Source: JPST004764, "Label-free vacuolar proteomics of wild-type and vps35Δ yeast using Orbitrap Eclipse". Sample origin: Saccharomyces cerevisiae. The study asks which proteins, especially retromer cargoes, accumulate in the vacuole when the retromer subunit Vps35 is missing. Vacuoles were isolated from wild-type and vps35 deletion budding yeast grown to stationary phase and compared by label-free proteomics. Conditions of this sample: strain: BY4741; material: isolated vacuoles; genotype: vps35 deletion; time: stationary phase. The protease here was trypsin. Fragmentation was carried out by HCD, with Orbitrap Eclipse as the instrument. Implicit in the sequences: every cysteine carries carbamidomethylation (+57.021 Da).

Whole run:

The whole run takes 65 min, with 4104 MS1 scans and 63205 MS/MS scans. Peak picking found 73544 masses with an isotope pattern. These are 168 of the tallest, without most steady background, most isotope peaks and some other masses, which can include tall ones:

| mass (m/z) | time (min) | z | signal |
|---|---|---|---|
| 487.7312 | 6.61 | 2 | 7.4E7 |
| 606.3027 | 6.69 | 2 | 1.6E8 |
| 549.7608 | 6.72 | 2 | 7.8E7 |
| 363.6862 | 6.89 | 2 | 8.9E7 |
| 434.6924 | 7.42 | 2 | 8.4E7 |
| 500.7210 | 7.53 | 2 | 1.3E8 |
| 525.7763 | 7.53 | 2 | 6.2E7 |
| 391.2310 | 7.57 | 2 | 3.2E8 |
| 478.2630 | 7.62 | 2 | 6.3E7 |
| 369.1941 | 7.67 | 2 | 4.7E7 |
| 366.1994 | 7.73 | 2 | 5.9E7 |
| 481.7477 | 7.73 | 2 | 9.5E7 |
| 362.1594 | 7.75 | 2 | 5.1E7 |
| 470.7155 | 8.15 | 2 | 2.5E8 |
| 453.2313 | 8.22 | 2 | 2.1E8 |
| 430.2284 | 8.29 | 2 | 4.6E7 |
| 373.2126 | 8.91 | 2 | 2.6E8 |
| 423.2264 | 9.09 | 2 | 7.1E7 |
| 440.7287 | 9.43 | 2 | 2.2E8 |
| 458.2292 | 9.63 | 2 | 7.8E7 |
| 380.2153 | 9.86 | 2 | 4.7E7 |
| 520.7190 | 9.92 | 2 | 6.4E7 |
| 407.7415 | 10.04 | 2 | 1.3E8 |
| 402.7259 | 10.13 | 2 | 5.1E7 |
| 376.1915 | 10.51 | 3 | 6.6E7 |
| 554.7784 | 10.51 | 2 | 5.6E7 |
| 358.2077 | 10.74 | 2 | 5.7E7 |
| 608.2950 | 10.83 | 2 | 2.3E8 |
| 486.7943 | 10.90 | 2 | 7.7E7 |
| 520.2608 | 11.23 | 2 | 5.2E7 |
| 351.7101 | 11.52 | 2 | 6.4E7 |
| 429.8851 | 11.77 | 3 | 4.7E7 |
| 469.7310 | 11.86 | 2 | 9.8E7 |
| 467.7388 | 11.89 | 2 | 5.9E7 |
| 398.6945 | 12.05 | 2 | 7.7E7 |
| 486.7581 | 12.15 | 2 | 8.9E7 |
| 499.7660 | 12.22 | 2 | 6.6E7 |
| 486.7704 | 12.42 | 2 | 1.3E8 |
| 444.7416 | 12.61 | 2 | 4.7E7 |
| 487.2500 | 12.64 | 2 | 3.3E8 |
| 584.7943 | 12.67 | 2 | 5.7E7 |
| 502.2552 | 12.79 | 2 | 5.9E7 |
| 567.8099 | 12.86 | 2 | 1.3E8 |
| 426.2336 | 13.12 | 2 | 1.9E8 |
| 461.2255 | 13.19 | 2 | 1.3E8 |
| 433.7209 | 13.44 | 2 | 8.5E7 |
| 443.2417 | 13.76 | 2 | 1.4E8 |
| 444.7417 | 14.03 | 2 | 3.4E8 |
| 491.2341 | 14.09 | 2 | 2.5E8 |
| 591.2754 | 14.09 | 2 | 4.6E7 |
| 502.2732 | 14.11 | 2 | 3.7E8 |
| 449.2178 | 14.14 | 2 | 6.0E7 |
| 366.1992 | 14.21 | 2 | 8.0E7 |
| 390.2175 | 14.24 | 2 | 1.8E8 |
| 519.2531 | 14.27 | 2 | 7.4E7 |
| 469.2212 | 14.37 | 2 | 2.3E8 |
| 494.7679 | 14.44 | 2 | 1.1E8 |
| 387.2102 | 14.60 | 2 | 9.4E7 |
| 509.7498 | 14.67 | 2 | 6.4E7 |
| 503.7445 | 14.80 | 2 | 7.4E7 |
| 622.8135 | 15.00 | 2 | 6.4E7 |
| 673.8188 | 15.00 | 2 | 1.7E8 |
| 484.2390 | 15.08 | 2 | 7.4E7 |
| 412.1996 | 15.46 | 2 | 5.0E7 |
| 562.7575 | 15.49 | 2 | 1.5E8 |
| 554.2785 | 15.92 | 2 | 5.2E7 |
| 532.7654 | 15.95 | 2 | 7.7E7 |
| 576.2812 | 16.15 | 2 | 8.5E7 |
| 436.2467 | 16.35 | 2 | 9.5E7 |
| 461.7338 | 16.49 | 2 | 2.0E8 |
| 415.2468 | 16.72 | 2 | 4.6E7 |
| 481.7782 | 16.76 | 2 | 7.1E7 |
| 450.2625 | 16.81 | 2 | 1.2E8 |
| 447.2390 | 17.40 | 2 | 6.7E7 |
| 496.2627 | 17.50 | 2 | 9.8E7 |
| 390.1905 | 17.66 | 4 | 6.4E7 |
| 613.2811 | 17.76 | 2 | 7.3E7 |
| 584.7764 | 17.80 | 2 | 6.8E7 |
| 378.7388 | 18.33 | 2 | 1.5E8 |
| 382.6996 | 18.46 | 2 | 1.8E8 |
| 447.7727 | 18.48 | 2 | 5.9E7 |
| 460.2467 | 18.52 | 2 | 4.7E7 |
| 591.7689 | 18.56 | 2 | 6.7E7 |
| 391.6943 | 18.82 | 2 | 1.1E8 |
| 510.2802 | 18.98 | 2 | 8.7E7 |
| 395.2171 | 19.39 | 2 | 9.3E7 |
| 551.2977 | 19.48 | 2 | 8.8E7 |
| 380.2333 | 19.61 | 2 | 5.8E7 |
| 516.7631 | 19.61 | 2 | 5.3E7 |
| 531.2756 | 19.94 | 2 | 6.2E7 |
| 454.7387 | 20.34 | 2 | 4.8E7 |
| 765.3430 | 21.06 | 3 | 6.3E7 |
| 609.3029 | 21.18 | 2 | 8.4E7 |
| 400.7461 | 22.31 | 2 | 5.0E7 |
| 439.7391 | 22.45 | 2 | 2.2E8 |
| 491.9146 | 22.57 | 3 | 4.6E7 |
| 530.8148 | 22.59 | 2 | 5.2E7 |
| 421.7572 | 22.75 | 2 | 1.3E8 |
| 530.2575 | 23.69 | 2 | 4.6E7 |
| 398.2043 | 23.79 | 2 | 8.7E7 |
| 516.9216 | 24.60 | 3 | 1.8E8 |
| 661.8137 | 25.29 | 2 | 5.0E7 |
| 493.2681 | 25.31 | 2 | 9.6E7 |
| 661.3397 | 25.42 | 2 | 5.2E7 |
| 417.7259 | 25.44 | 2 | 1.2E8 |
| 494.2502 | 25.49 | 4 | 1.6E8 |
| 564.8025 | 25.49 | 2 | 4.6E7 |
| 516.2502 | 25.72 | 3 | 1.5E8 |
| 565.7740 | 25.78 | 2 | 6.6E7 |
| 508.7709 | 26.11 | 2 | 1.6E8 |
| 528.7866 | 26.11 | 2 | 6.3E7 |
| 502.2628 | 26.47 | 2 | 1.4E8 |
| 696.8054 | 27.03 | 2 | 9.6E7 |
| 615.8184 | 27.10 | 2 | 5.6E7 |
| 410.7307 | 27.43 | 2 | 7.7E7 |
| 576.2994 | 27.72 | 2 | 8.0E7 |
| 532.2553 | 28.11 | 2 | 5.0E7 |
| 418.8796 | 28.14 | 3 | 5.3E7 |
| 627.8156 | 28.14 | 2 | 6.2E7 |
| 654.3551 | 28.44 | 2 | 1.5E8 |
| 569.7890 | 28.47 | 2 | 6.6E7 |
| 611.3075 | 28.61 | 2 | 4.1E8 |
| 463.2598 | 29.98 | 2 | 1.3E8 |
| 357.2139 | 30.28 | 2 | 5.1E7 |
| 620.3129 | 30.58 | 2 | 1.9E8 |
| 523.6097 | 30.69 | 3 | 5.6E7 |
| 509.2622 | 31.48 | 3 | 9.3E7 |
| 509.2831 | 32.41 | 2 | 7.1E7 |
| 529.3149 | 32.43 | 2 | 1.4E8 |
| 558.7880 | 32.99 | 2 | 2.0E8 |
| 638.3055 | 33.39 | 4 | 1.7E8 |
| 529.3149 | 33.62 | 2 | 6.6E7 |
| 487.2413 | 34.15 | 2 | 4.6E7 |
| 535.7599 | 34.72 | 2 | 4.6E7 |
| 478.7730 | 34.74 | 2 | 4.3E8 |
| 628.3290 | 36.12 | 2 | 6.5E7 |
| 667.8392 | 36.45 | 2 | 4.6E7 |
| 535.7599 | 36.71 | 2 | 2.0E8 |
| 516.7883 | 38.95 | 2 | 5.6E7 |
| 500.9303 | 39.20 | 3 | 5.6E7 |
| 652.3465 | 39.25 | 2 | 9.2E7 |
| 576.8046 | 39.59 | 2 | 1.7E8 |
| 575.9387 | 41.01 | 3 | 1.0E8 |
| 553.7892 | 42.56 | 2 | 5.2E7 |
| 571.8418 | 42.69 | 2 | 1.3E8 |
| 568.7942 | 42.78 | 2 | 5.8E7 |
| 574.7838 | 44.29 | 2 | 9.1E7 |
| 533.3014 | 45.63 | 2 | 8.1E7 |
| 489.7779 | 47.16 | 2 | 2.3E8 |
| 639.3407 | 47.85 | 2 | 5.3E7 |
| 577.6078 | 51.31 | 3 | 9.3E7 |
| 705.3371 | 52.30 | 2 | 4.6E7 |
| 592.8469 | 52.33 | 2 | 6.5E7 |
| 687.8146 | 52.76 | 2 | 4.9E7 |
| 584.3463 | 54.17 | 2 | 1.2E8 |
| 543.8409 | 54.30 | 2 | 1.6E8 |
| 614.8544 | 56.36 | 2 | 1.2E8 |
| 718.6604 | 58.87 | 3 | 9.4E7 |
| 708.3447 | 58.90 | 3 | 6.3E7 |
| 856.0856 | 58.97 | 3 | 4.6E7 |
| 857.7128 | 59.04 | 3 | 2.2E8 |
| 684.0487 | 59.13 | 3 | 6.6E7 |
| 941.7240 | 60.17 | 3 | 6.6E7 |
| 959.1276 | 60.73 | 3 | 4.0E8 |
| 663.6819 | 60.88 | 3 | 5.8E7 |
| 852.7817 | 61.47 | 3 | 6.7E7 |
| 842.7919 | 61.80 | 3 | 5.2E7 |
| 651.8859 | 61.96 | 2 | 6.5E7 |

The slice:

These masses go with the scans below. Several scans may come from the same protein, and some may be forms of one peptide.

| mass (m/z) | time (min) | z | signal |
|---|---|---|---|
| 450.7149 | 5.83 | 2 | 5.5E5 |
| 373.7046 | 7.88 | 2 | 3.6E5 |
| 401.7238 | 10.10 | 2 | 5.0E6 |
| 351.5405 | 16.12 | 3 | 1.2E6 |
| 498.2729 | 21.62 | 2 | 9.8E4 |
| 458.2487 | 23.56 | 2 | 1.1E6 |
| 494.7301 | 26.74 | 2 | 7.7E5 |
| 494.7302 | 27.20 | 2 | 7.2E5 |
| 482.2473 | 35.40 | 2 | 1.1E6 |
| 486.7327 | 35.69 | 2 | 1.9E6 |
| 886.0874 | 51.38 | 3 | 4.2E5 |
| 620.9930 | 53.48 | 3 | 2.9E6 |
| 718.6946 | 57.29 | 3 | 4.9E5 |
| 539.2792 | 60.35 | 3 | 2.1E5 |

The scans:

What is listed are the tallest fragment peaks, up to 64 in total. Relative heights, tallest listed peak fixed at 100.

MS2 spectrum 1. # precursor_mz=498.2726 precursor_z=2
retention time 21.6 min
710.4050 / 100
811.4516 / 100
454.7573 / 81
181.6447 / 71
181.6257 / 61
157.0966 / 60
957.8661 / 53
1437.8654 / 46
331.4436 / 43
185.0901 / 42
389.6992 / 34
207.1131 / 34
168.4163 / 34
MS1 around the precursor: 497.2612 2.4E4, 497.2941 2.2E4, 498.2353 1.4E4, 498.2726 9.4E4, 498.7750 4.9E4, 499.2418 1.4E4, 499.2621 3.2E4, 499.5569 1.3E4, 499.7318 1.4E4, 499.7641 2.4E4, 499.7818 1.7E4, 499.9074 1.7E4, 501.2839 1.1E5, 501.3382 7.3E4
Assignments: 710.4050 [y6], 811.4516 [y7], 454.7573 [y8++], 185.0901 [b2], 157.0966 [a2]
Best candidate: SPTSSIYLK [highly likely, 90%]
Protein: AP-2 complex subunit alpha (APL3, P38065)

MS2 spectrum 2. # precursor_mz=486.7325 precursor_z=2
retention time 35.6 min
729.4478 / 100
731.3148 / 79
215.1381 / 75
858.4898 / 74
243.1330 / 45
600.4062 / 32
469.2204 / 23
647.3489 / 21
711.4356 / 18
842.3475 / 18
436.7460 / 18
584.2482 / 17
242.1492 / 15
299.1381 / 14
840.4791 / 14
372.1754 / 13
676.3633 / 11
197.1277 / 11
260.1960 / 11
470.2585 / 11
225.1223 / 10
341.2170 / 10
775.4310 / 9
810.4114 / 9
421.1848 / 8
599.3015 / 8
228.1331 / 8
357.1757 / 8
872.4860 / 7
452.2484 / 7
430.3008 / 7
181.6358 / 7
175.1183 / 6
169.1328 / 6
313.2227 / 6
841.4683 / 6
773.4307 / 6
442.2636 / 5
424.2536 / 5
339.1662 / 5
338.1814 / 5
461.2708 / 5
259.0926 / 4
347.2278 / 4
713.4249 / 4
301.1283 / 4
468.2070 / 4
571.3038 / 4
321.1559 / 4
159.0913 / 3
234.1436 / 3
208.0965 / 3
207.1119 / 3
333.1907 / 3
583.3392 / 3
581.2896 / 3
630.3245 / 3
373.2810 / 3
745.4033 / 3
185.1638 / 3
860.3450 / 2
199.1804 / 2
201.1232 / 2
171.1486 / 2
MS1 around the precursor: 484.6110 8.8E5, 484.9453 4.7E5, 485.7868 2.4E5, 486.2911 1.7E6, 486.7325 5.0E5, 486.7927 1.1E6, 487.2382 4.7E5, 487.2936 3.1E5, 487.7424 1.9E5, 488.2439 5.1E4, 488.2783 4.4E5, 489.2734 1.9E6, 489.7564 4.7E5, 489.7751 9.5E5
Assignments: 175.1183 [y1], 338.1814 [y2], 469.2204 [y3], 584.2482 [y4], 731.3148 [y5], 242.1492 [b2], 321.1559 [y2-NH3], 842.3475 [y6-NH3], 421.1848 [y6-H2O++], 225.1223 [b2-NH3]
Best candidate: LQFDMYR [almost certain, 99%]
Protein: Heat shock protein 70 homolog LHS1 (LHS1, P36016)
Likely co-fragmented peptide: IEEIGGLIK [z=2] - 243.1330 [b2], 260.1960 [y2], 372.1754 [b3], 373.2810 [y3], 430.3008 [y4], 599.3015 [b6], 600.4062 [y6], 729.4478 [y7], 858.4898 [y8]

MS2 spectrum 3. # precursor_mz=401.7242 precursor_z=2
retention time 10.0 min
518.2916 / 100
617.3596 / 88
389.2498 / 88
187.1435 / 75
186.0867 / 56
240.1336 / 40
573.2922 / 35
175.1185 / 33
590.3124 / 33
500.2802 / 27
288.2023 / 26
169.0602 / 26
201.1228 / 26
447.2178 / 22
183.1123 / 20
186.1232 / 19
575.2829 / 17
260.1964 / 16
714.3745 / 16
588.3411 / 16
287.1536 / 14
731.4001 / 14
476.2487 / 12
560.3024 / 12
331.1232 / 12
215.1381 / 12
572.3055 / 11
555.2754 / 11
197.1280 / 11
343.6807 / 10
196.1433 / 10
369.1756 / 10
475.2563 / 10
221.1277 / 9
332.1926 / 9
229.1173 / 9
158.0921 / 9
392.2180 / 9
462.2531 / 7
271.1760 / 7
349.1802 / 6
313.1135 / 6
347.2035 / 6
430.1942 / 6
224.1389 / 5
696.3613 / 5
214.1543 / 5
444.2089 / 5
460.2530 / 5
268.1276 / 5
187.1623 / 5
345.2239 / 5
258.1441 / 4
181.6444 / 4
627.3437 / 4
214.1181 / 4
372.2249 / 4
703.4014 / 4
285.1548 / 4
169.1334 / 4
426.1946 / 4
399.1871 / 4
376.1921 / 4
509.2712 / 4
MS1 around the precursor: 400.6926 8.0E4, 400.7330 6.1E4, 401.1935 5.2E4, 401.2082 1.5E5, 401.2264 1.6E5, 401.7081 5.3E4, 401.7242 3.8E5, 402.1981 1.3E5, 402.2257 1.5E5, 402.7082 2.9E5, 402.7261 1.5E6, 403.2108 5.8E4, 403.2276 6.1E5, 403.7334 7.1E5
Assignments: 175.1185 [y1], 288.2023 [y2], 389.2498 [y3], 518.2916 [y4], 617.3596 [y5], 731.4001 [y6], 186.0867 [b2], 285.1548 [b3], 271.1760 [y2-NH3], 372.2249 [y3-NH3], 500.2802 [y4-H2O], 714.3745 [y6-NH3], 169.0602 [b2-NH3], 268.1276 [b3-NH3], 158.0921 [a2], 186.1232 [internal-NV-CO], 187.1435 [internal-TI-CO], 197.1280 [internal-TI-H2O], 201.1228 [internal-VE-CO], 214.1181 [internal-NV], 215.1381 [internal-TI], 229.1173 [internal-VE], 444.2089 [internal-NVET]
Best candidate: ANVETIR [almost certain, 99%]
Protein: ATPase GET3 (GET3, Q12154)

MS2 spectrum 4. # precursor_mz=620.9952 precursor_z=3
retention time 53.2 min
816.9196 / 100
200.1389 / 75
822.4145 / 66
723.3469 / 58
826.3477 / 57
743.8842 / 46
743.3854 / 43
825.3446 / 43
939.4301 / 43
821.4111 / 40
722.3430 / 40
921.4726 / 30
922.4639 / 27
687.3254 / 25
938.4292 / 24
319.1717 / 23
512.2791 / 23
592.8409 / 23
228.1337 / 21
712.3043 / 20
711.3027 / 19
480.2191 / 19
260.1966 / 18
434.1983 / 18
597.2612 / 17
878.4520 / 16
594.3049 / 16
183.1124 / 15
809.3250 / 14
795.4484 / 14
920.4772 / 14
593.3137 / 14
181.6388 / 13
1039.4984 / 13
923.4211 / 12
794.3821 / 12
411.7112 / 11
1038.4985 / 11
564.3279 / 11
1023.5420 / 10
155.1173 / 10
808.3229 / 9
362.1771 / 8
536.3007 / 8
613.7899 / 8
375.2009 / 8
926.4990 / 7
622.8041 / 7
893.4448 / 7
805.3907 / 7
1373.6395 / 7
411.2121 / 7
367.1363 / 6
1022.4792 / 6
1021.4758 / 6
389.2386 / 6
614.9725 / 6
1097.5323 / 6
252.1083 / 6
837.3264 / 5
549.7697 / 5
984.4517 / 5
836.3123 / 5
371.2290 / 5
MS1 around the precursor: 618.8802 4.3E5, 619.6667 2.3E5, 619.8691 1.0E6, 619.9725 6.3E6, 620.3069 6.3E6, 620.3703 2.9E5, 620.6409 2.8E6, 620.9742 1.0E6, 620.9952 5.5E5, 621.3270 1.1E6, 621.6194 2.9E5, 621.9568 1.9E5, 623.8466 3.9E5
Assignments: 260.1966 [y2], 389.2386 [y3], 536.3007 [y4], 592.8409 [y9++], 743.3854 [y12++], 816.9196 [y13++], 228.1337 [b2], 375.2009 [b3], 371.2290 [y3-H2O], 200.1389 [a2], 743.8842 [y12++ isotope]
Best candidate: NLFGEDLREHLFEIK via the M+1 peak [more likely than not, 75%]
Protein: Heat shock protein 70 homolog LHS1 (LHS1, P36016), if the peptide is right

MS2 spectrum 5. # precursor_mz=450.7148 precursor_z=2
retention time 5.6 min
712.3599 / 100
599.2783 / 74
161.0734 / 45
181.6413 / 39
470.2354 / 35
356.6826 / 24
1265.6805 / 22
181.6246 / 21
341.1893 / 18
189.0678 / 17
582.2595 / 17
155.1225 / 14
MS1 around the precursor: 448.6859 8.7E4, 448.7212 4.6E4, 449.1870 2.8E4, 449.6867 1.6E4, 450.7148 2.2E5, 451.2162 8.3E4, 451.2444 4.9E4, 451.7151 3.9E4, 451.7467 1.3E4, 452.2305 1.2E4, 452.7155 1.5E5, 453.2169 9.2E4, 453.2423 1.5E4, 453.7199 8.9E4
Assignments: 341.1893 [y3], 470.2354 [y4], 599.2783 [y5], 712.3599 [y6], 356.6826 [y6++], 189.0678 [b2], 582.2595 [y5-NH3], 161.0734 [a2]
Best candidate: GMLEEGHK [almost certain, 99%]
Protein: Heat shock protein 70 homolog LHS1 (LHS1, P36016)

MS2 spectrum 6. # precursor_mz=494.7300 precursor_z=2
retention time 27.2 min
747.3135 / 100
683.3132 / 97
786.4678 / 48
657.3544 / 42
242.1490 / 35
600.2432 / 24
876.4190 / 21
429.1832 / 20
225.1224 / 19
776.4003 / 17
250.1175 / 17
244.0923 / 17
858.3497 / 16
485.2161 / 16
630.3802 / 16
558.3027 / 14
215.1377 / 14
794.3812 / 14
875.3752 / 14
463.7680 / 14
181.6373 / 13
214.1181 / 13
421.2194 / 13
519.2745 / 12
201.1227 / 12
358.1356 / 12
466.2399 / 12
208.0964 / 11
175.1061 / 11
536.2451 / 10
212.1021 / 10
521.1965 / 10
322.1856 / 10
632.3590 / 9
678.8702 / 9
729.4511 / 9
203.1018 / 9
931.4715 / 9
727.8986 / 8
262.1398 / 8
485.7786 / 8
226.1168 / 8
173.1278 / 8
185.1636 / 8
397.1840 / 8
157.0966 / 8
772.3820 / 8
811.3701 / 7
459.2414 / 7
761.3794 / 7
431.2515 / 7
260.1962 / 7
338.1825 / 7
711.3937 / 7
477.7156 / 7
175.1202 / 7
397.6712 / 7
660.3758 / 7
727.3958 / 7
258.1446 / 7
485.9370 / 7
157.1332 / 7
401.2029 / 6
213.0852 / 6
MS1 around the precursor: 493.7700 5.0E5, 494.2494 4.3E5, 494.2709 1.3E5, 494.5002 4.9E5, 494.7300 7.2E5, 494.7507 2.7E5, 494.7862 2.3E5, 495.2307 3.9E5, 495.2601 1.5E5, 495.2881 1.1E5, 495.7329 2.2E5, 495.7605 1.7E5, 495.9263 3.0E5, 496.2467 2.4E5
Against scan 2, the neutral mass is about 16.00 Da heavier. Recurring here: that scan's b2, y1 and y2. Shifted by that mass: scan 2's y3 to 485.2161, y4 to 600.2432, y5 to 747.3135.
Assignments: 175.1202 [y1], 338.1825 [y2], 485.2161 [y3], 600.2432 [y4], 747.3135 [y5], 875.3752 [y6], 242.1490 [b2], 421.2194 [y3-CH4SO], 536.2451 [y4-CH4SO], 683.3132 [y5-CH4SO], 811.3701 [y6-CH4SO], 858.3497 [y6-NH3], 429.1832 [y6-H2O++], 225.1224 [b2-NH3]
Best candidate: LQFDM[+15.9949]YR [almost certain, 99%]
Protein: Heat shock protein 70 homolog LHS1 (LHS1, P36016)
Likely co-fragmented peptide: DQNYPGAIAIHHPNVAEK [z=4] - 244.0923 [b2], 358.1356 [b3], 521.1965 [b4], 657.3544 [y6], 931.4715 [y8]

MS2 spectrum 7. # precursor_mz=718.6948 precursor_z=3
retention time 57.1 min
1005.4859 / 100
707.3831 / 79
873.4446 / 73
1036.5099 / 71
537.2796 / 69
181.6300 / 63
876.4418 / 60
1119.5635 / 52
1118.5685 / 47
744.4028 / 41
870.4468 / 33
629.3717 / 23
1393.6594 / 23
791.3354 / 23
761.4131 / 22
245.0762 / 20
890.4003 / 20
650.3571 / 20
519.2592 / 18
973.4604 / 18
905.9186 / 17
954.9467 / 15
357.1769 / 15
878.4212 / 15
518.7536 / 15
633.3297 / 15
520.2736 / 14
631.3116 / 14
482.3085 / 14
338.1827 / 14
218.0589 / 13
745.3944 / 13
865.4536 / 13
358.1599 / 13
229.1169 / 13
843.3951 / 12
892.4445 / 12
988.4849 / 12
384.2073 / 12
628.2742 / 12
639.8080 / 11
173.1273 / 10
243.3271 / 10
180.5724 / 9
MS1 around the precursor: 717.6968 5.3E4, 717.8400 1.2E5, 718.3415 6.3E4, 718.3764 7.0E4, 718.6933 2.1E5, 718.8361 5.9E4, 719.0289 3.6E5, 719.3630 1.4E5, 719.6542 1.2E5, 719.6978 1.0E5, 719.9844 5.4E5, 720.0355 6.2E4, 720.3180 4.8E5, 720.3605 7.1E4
Assignments: 173.1273 [y3++], 482.3085 [y4], 629.3717 [y5], 744.4028 [y6], 873.4446 [y7], 1036.5099 [y8], 518.7536 [y8++], 1393.6594 [y11], 520.2736 [b4], 761.4131 [b6], 876.4418 [b7], 1005.4859 [b8], 1118.5685 [b9], 954.9467 [b15++], 631.3116 [b5-NH3], 229.1169 [internal-LD], 245.0762 [internal-DE], 357.1769 [internal-LDQ], 358.1599 [internal-IDE], 519.2592 [y8++ isotope], 1119.5635 [b9 isotope]
Best candidate: KYLDQIDELYEDFHVVK [almost certain, 99%]
Protein: ATPase GET3 (GET3, Q12154)

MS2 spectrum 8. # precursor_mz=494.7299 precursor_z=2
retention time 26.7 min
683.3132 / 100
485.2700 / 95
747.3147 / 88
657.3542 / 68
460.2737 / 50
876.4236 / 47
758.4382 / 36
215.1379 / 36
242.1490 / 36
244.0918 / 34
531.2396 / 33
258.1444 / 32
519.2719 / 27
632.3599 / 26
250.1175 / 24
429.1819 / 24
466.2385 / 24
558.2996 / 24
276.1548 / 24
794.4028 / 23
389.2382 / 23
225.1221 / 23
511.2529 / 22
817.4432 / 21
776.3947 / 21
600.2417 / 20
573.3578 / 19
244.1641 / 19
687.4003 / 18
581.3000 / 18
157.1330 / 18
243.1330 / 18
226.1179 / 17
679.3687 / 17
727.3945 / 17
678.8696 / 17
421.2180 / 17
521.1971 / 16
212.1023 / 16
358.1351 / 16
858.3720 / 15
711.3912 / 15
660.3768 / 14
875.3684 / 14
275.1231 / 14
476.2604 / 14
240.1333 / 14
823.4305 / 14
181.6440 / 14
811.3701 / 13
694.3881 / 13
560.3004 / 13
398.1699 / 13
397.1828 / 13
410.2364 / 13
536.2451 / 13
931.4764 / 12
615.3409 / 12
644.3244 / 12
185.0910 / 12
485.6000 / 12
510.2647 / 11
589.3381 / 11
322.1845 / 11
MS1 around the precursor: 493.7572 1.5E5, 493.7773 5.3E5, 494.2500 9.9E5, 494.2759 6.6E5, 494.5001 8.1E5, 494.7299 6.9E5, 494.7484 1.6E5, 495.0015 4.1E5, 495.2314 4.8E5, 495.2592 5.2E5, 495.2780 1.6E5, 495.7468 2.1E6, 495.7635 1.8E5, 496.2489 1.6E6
Same precursor as scan 6 and at about the same time. The peaks in common include that scan's b2, y4, y5 and y6.
Assignments: 600.2417 [y4], 747.3147 [y5], 875.3684 [y6], 242.1490 [b2], 421.2180 [y3-CH4SO], 536.2451 [y4-CH4SO], 683.3132 [y5-CH4SO], 811.3701 [y6-CH4SO], 429.1819 [y6-H2O++], 225.1221 [b2-NH3]
Best candidate: LQFDM[+15.9949]YR [highly likely, 90%]
Protein: Heat shock protein 70 homolog LHS1 (LHS1, P36016)
Likely co-fragmented peptide: DQNYPGAIAIHHPNVAEK [z=4] - 244.0918 [b2], 276.1548 [y2], 358.1351 [b3], 521.1971 [b4], 560.3004 [y5], 657.3542 [y6], 931.4764 [y8]

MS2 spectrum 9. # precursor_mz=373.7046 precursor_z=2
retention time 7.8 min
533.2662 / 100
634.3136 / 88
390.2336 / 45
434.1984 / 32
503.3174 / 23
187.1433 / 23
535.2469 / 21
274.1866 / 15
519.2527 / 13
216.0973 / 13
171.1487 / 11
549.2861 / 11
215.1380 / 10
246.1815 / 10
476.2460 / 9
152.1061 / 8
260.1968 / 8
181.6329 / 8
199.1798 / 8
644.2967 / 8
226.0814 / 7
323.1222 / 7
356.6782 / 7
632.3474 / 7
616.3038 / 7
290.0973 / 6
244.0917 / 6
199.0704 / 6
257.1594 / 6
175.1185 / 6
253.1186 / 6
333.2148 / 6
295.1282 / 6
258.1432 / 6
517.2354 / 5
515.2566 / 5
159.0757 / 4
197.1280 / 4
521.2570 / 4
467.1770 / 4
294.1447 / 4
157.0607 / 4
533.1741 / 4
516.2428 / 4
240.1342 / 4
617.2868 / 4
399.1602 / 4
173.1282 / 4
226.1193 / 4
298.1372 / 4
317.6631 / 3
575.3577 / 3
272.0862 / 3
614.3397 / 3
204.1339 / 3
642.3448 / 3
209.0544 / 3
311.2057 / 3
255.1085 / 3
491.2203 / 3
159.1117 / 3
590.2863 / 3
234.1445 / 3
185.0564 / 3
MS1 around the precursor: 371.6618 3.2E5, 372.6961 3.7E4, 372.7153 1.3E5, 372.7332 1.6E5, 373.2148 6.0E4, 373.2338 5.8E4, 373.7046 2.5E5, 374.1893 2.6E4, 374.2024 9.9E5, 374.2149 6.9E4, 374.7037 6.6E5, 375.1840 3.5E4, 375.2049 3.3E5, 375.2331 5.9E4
Assignments: 246.1815 [y2], 333.2148 [y3], 390.2336 [y4], 503.3174 [y5], 244.0917 [b2], 226.0814 [b2-H2O], 216.0973 [a2]
Best candidate: NELGSVK [highly likely, 90%]
Protein: DNA primase small subunit (PRI1, P10363)

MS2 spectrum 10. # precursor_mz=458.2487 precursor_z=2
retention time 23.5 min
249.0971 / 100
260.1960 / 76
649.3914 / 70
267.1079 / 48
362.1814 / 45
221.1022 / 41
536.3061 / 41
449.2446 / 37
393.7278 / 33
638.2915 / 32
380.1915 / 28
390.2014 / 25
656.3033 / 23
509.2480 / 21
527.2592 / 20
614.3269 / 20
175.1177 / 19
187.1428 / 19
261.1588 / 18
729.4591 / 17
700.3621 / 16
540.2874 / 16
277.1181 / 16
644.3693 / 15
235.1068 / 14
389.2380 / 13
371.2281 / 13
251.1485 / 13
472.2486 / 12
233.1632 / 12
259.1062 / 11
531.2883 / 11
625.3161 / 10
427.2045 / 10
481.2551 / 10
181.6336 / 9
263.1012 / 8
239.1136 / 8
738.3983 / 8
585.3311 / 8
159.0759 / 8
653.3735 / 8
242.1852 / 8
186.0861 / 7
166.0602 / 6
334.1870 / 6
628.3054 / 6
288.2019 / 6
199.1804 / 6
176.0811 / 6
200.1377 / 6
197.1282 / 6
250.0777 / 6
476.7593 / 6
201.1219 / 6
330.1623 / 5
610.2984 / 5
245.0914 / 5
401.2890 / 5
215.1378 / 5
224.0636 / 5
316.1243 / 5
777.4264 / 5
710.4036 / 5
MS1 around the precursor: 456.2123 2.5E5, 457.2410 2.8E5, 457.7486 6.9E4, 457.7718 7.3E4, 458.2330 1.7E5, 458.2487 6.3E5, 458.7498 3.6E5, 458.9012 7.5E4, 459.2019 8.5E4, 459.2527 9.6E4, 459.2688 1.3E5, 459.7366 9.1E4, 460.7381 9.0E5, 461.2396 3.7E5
Assignments: 260.1960 [y2], 389.2380 [y3], 536.3061 [y4], 649.3914 [y5], 393.7278 [y6++], 267.1079 [b2], 380.1915 [b3], 527.2592 [b4], 656.3033 [b5], 242.1852 [y2-H2O], 371.2281 [y3-H2O], 249.0971 [b2-H2O], 362.1814 [b3-H2O], 509.2480 [b4-H2O], 638.2915 [b5-H2O], 239.1136 [a2], 628.3054 [a5], 449.2446 [prec-H2O++], 233.1632 [internal-LF-CO], 251.1485 [internal-HL], 259.1062 [internal-FE-H2O], 261.1588 [internal-LF], 277.1181 [internal-FE], 390.2014 [internal-LFE]
Best candidate: EHLFEIK [almost certain, 99%]
Protein: Heat shock protein 70 homolog LHS1 (LHS1, P36016)

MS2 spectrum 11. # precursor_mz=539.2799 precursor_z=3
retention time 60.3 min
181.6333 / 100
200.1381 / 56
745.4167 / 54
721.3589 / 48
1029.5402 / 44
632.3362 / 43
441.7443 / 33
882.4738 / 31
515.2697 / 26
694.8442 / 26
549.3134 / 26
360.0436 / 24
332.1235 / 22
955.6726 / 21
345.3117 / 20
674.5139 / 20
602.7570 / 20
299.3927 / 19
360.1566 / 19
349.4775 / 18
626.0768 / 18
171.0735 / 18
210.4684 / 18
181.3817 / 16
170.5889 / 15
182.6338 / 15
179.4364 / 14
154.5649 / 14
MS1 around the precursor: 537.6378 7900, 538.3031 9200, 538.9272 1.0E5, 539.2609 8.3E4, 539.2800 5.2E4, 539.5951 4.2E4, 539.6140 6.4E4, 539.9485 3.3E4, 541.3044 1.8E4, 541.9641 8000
Assignments: 632.3362 [y5], 745.4167 [y6], 882.4738 [y7], 441.7443 [y7++], 1029.5402 [y8], 515.2697 [y8++], 694.8442 [y11++], 721.3589 [b12++], 200.1381 [a2], 360.1566 [internal-LDM]
Best candidate: NLDMIFHLLNTER [almost certain, 99%]
Protein: AP-2 complex subunit alpha (APL3, P38065)

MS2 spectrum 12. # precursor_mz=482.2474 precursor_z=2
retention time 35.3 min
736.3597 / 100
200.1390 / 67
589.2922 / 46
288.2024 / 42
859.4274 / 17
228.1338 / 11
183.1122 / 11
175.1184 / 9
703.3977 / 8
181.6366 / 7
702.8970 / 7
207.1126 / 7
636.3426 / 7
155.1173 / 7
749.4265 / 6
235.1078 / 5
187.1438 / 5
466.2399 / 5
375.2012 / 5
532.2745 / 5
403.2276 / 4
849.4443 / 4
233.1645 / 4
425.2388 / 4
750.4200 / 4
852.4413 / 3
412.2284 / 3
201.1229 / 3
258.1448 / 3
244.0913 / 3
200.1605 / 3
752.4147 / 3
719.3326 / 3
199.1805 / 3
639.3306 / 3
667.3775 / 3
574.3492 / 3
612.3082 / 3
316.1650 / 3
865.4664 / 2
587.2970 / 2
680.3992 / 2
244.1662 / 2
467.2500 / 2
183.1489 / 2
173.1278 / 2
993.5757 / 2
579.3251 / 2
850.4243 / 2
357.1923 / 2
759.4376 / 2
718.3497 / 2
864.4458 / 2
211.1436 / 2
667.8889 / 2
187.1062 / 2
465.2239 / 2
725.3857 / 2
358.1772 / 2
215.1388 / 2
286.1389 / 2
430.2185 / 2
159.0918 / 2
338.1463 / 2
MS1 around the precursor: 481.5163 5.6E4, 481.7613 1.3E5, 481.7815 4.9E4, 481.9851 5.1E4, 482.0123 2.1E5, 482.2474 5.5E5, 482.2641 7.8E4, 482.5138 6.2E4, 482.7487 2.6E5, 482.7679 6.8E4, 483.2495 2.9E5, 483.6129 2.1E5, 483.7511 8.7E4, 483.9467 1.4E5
Assignments: 175.1184 [y1], 288.2024 [y2], 403.2276 [y3], 532.2745 [y4], 589.2922 [y5], 736.3597 [y6], 849.4443 [y7], 228.1338 [b2], 375.2012 [b3], 718.3497 [y6-H2O], 719.3326 [y6-NH3], 357.1923 [b3-H2O], 358.1772 [b3-NH3], 200.1390 [a2]
Best candidate: NLFGEDLR [almost certain, 99%]
Protein: Heat shock protein 70 homolog LHS1 (LHS1, P36016)

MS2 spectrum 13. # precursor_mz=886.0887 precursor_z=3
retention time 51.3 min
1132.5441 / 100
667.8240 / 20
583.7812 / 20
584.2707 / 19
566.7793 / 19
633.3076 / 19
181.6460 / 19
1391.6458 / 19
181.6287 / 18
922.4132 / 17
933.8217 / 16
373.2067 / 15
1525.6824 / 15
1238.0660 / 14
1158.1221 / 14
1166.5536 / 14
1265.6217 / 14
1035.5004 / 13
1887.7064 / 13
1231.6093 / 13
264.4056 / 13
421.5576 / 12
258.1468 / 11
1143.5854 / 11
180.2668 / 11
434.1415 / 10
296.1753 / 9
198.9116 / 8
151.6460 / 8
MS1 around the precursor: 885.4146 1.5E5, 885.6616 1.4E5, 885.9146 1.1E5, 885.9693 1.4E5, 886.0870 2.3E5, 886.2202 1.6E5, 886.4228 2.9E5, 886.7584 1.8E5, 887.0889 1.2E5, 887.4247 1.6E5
Assignments: 373.2067 [y3], 922.4132 [y8], 1035.5004 [y9], 1132.5441 [y10], 566.7793 [y10++], 1231.6093 [y11], 1391.6458 [y12], 1166.5536 [b11], 583.7812 [b11++], 1265.6217 [b12], 633.3076 [b12++], 258.1468 [y2-H2O]
Best candidate: APFCIHPATGNVCVPIDESFAPEK [highly likely, 90%]
Protein: DNA primase small subunit (PRI1, P10363)

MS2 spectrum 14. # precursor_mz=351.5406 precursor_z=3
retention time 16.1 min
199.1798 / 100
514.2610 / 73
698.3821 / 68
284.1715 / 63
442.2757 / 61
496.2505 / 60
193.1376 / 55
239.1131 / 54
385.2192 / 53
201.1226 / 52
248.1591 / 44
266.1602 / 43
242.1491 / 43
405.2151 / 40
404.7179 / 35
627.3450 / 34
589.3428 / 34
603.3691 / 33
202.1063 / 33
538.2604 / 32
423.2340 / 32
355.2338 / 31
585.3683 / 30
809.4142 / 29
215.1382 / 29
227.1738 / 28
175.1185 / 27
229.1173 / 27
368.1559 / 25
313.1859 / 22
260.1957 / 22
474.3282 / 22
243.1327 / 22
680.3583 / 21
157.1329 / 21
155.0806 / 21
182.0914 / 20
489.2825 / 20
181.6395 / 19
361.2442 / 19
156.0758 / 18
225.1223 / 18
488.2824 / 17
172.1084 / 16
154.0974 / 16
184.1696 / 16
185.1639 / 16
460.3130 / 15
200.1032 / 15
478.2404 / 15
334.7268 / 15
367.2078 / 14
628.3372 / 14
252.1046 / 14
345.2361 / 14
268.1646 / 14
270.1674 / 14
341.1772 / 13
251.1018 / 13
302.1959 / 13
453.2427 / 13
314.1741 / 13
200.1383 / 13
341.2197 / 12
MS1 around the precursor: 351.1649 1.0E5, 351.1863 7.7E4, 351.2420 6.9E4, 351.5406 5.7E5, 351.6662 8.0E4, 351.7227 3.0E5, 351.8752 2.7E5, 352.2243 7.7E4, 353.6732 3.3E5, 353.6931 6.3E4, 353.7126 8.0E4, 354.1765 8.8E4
Assignments: 284.1715 [y2], 385.2192 [y3], 514.2610 [y4], 627.3450 [y5], 314.1741 [y5++], 698.3821 [y6], 227.1738 [b2], 355.2338 [b3], 266.1602 [y2-H2O], 367.2078 [y3-H2O], 496.2505 [y4-H2O], 341.1772 [y6-NH3++], 809.4142 [y7-NH3], 404.7179 [y7-H2O++], 405.2151 [y7-NH3++], 199.1798 [a2], 313.1859 [internal-LQA], 368.1559 [internal-ETH]
Best candidate: LLQAIETHK [almost certain, 99%]
Protein: Heat shock protein 70 homolog LHS1 (LHS1, P36016)

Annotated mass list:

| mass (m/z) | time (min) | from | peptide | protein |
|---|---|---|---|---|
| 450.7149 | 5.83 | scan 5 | GMLEEGHK | LHS1 |
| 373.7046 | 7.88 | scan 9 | NELGSVK | PRI1 |
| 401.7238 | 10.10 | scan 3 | ANVETIR | GET3 |
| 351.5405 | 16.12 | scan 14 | LLQAIETHK | LHS1 |
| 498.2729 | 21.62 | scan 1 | SPTSSIYLK | APL3 |
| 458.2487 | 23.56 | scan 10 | EHLFEIK | LHS1 |
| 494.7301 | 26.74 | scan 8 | LQFDM[+15.9949]YR | LHS1 |
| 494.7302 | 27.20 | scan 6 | LQFDM[+15.9949]YR | LHS1 |
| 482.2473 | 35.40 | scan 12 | NLFGEDLR | LHS1 |
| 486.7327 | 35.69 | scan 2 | LQFDMYR | LHS1 |
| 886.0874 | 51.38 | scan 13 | APFCIHPATGNVCVPIDESFAPEK | PRI1 |
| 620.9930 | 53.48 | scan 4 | NLFGEDLREHLFEIK via the M+1 peak (uncertain) | LHS1, if the peptide is right |
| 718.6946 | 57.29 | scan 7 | KYLDQIDELYEDFHVVK | GET3 |
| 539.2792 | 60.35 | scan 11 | NLDMIFHLLNTER | APL3 |

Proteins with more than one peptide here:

- Scans 1 and 11: 2 peptides of AP-2 complex subunit alpha (APL3, P38065). These scans cover residues 185-193 and 425-437 of its 1025 residues.
- Scans 2, 5, 6, 8, 10, 12 and 14: 5 peptides of Heat shock protein 70 homolog LHS1 (LHS1, P36016). These scans cover residues 693-709 and 771-792 of its 881 residues. Scan 4 may belong here too.
- Scans 3 and 7: 2 peptides of ATPase GET3 (GET3, Q12154). These scans cover residues 221-227 and 297-313 of its 354 residues.
- Scans 9 and 13: 2 peptides of DNA primase small subunit (PRI1, P10363). These scans cover residues 327-350 and 389-395 of its 409 residues.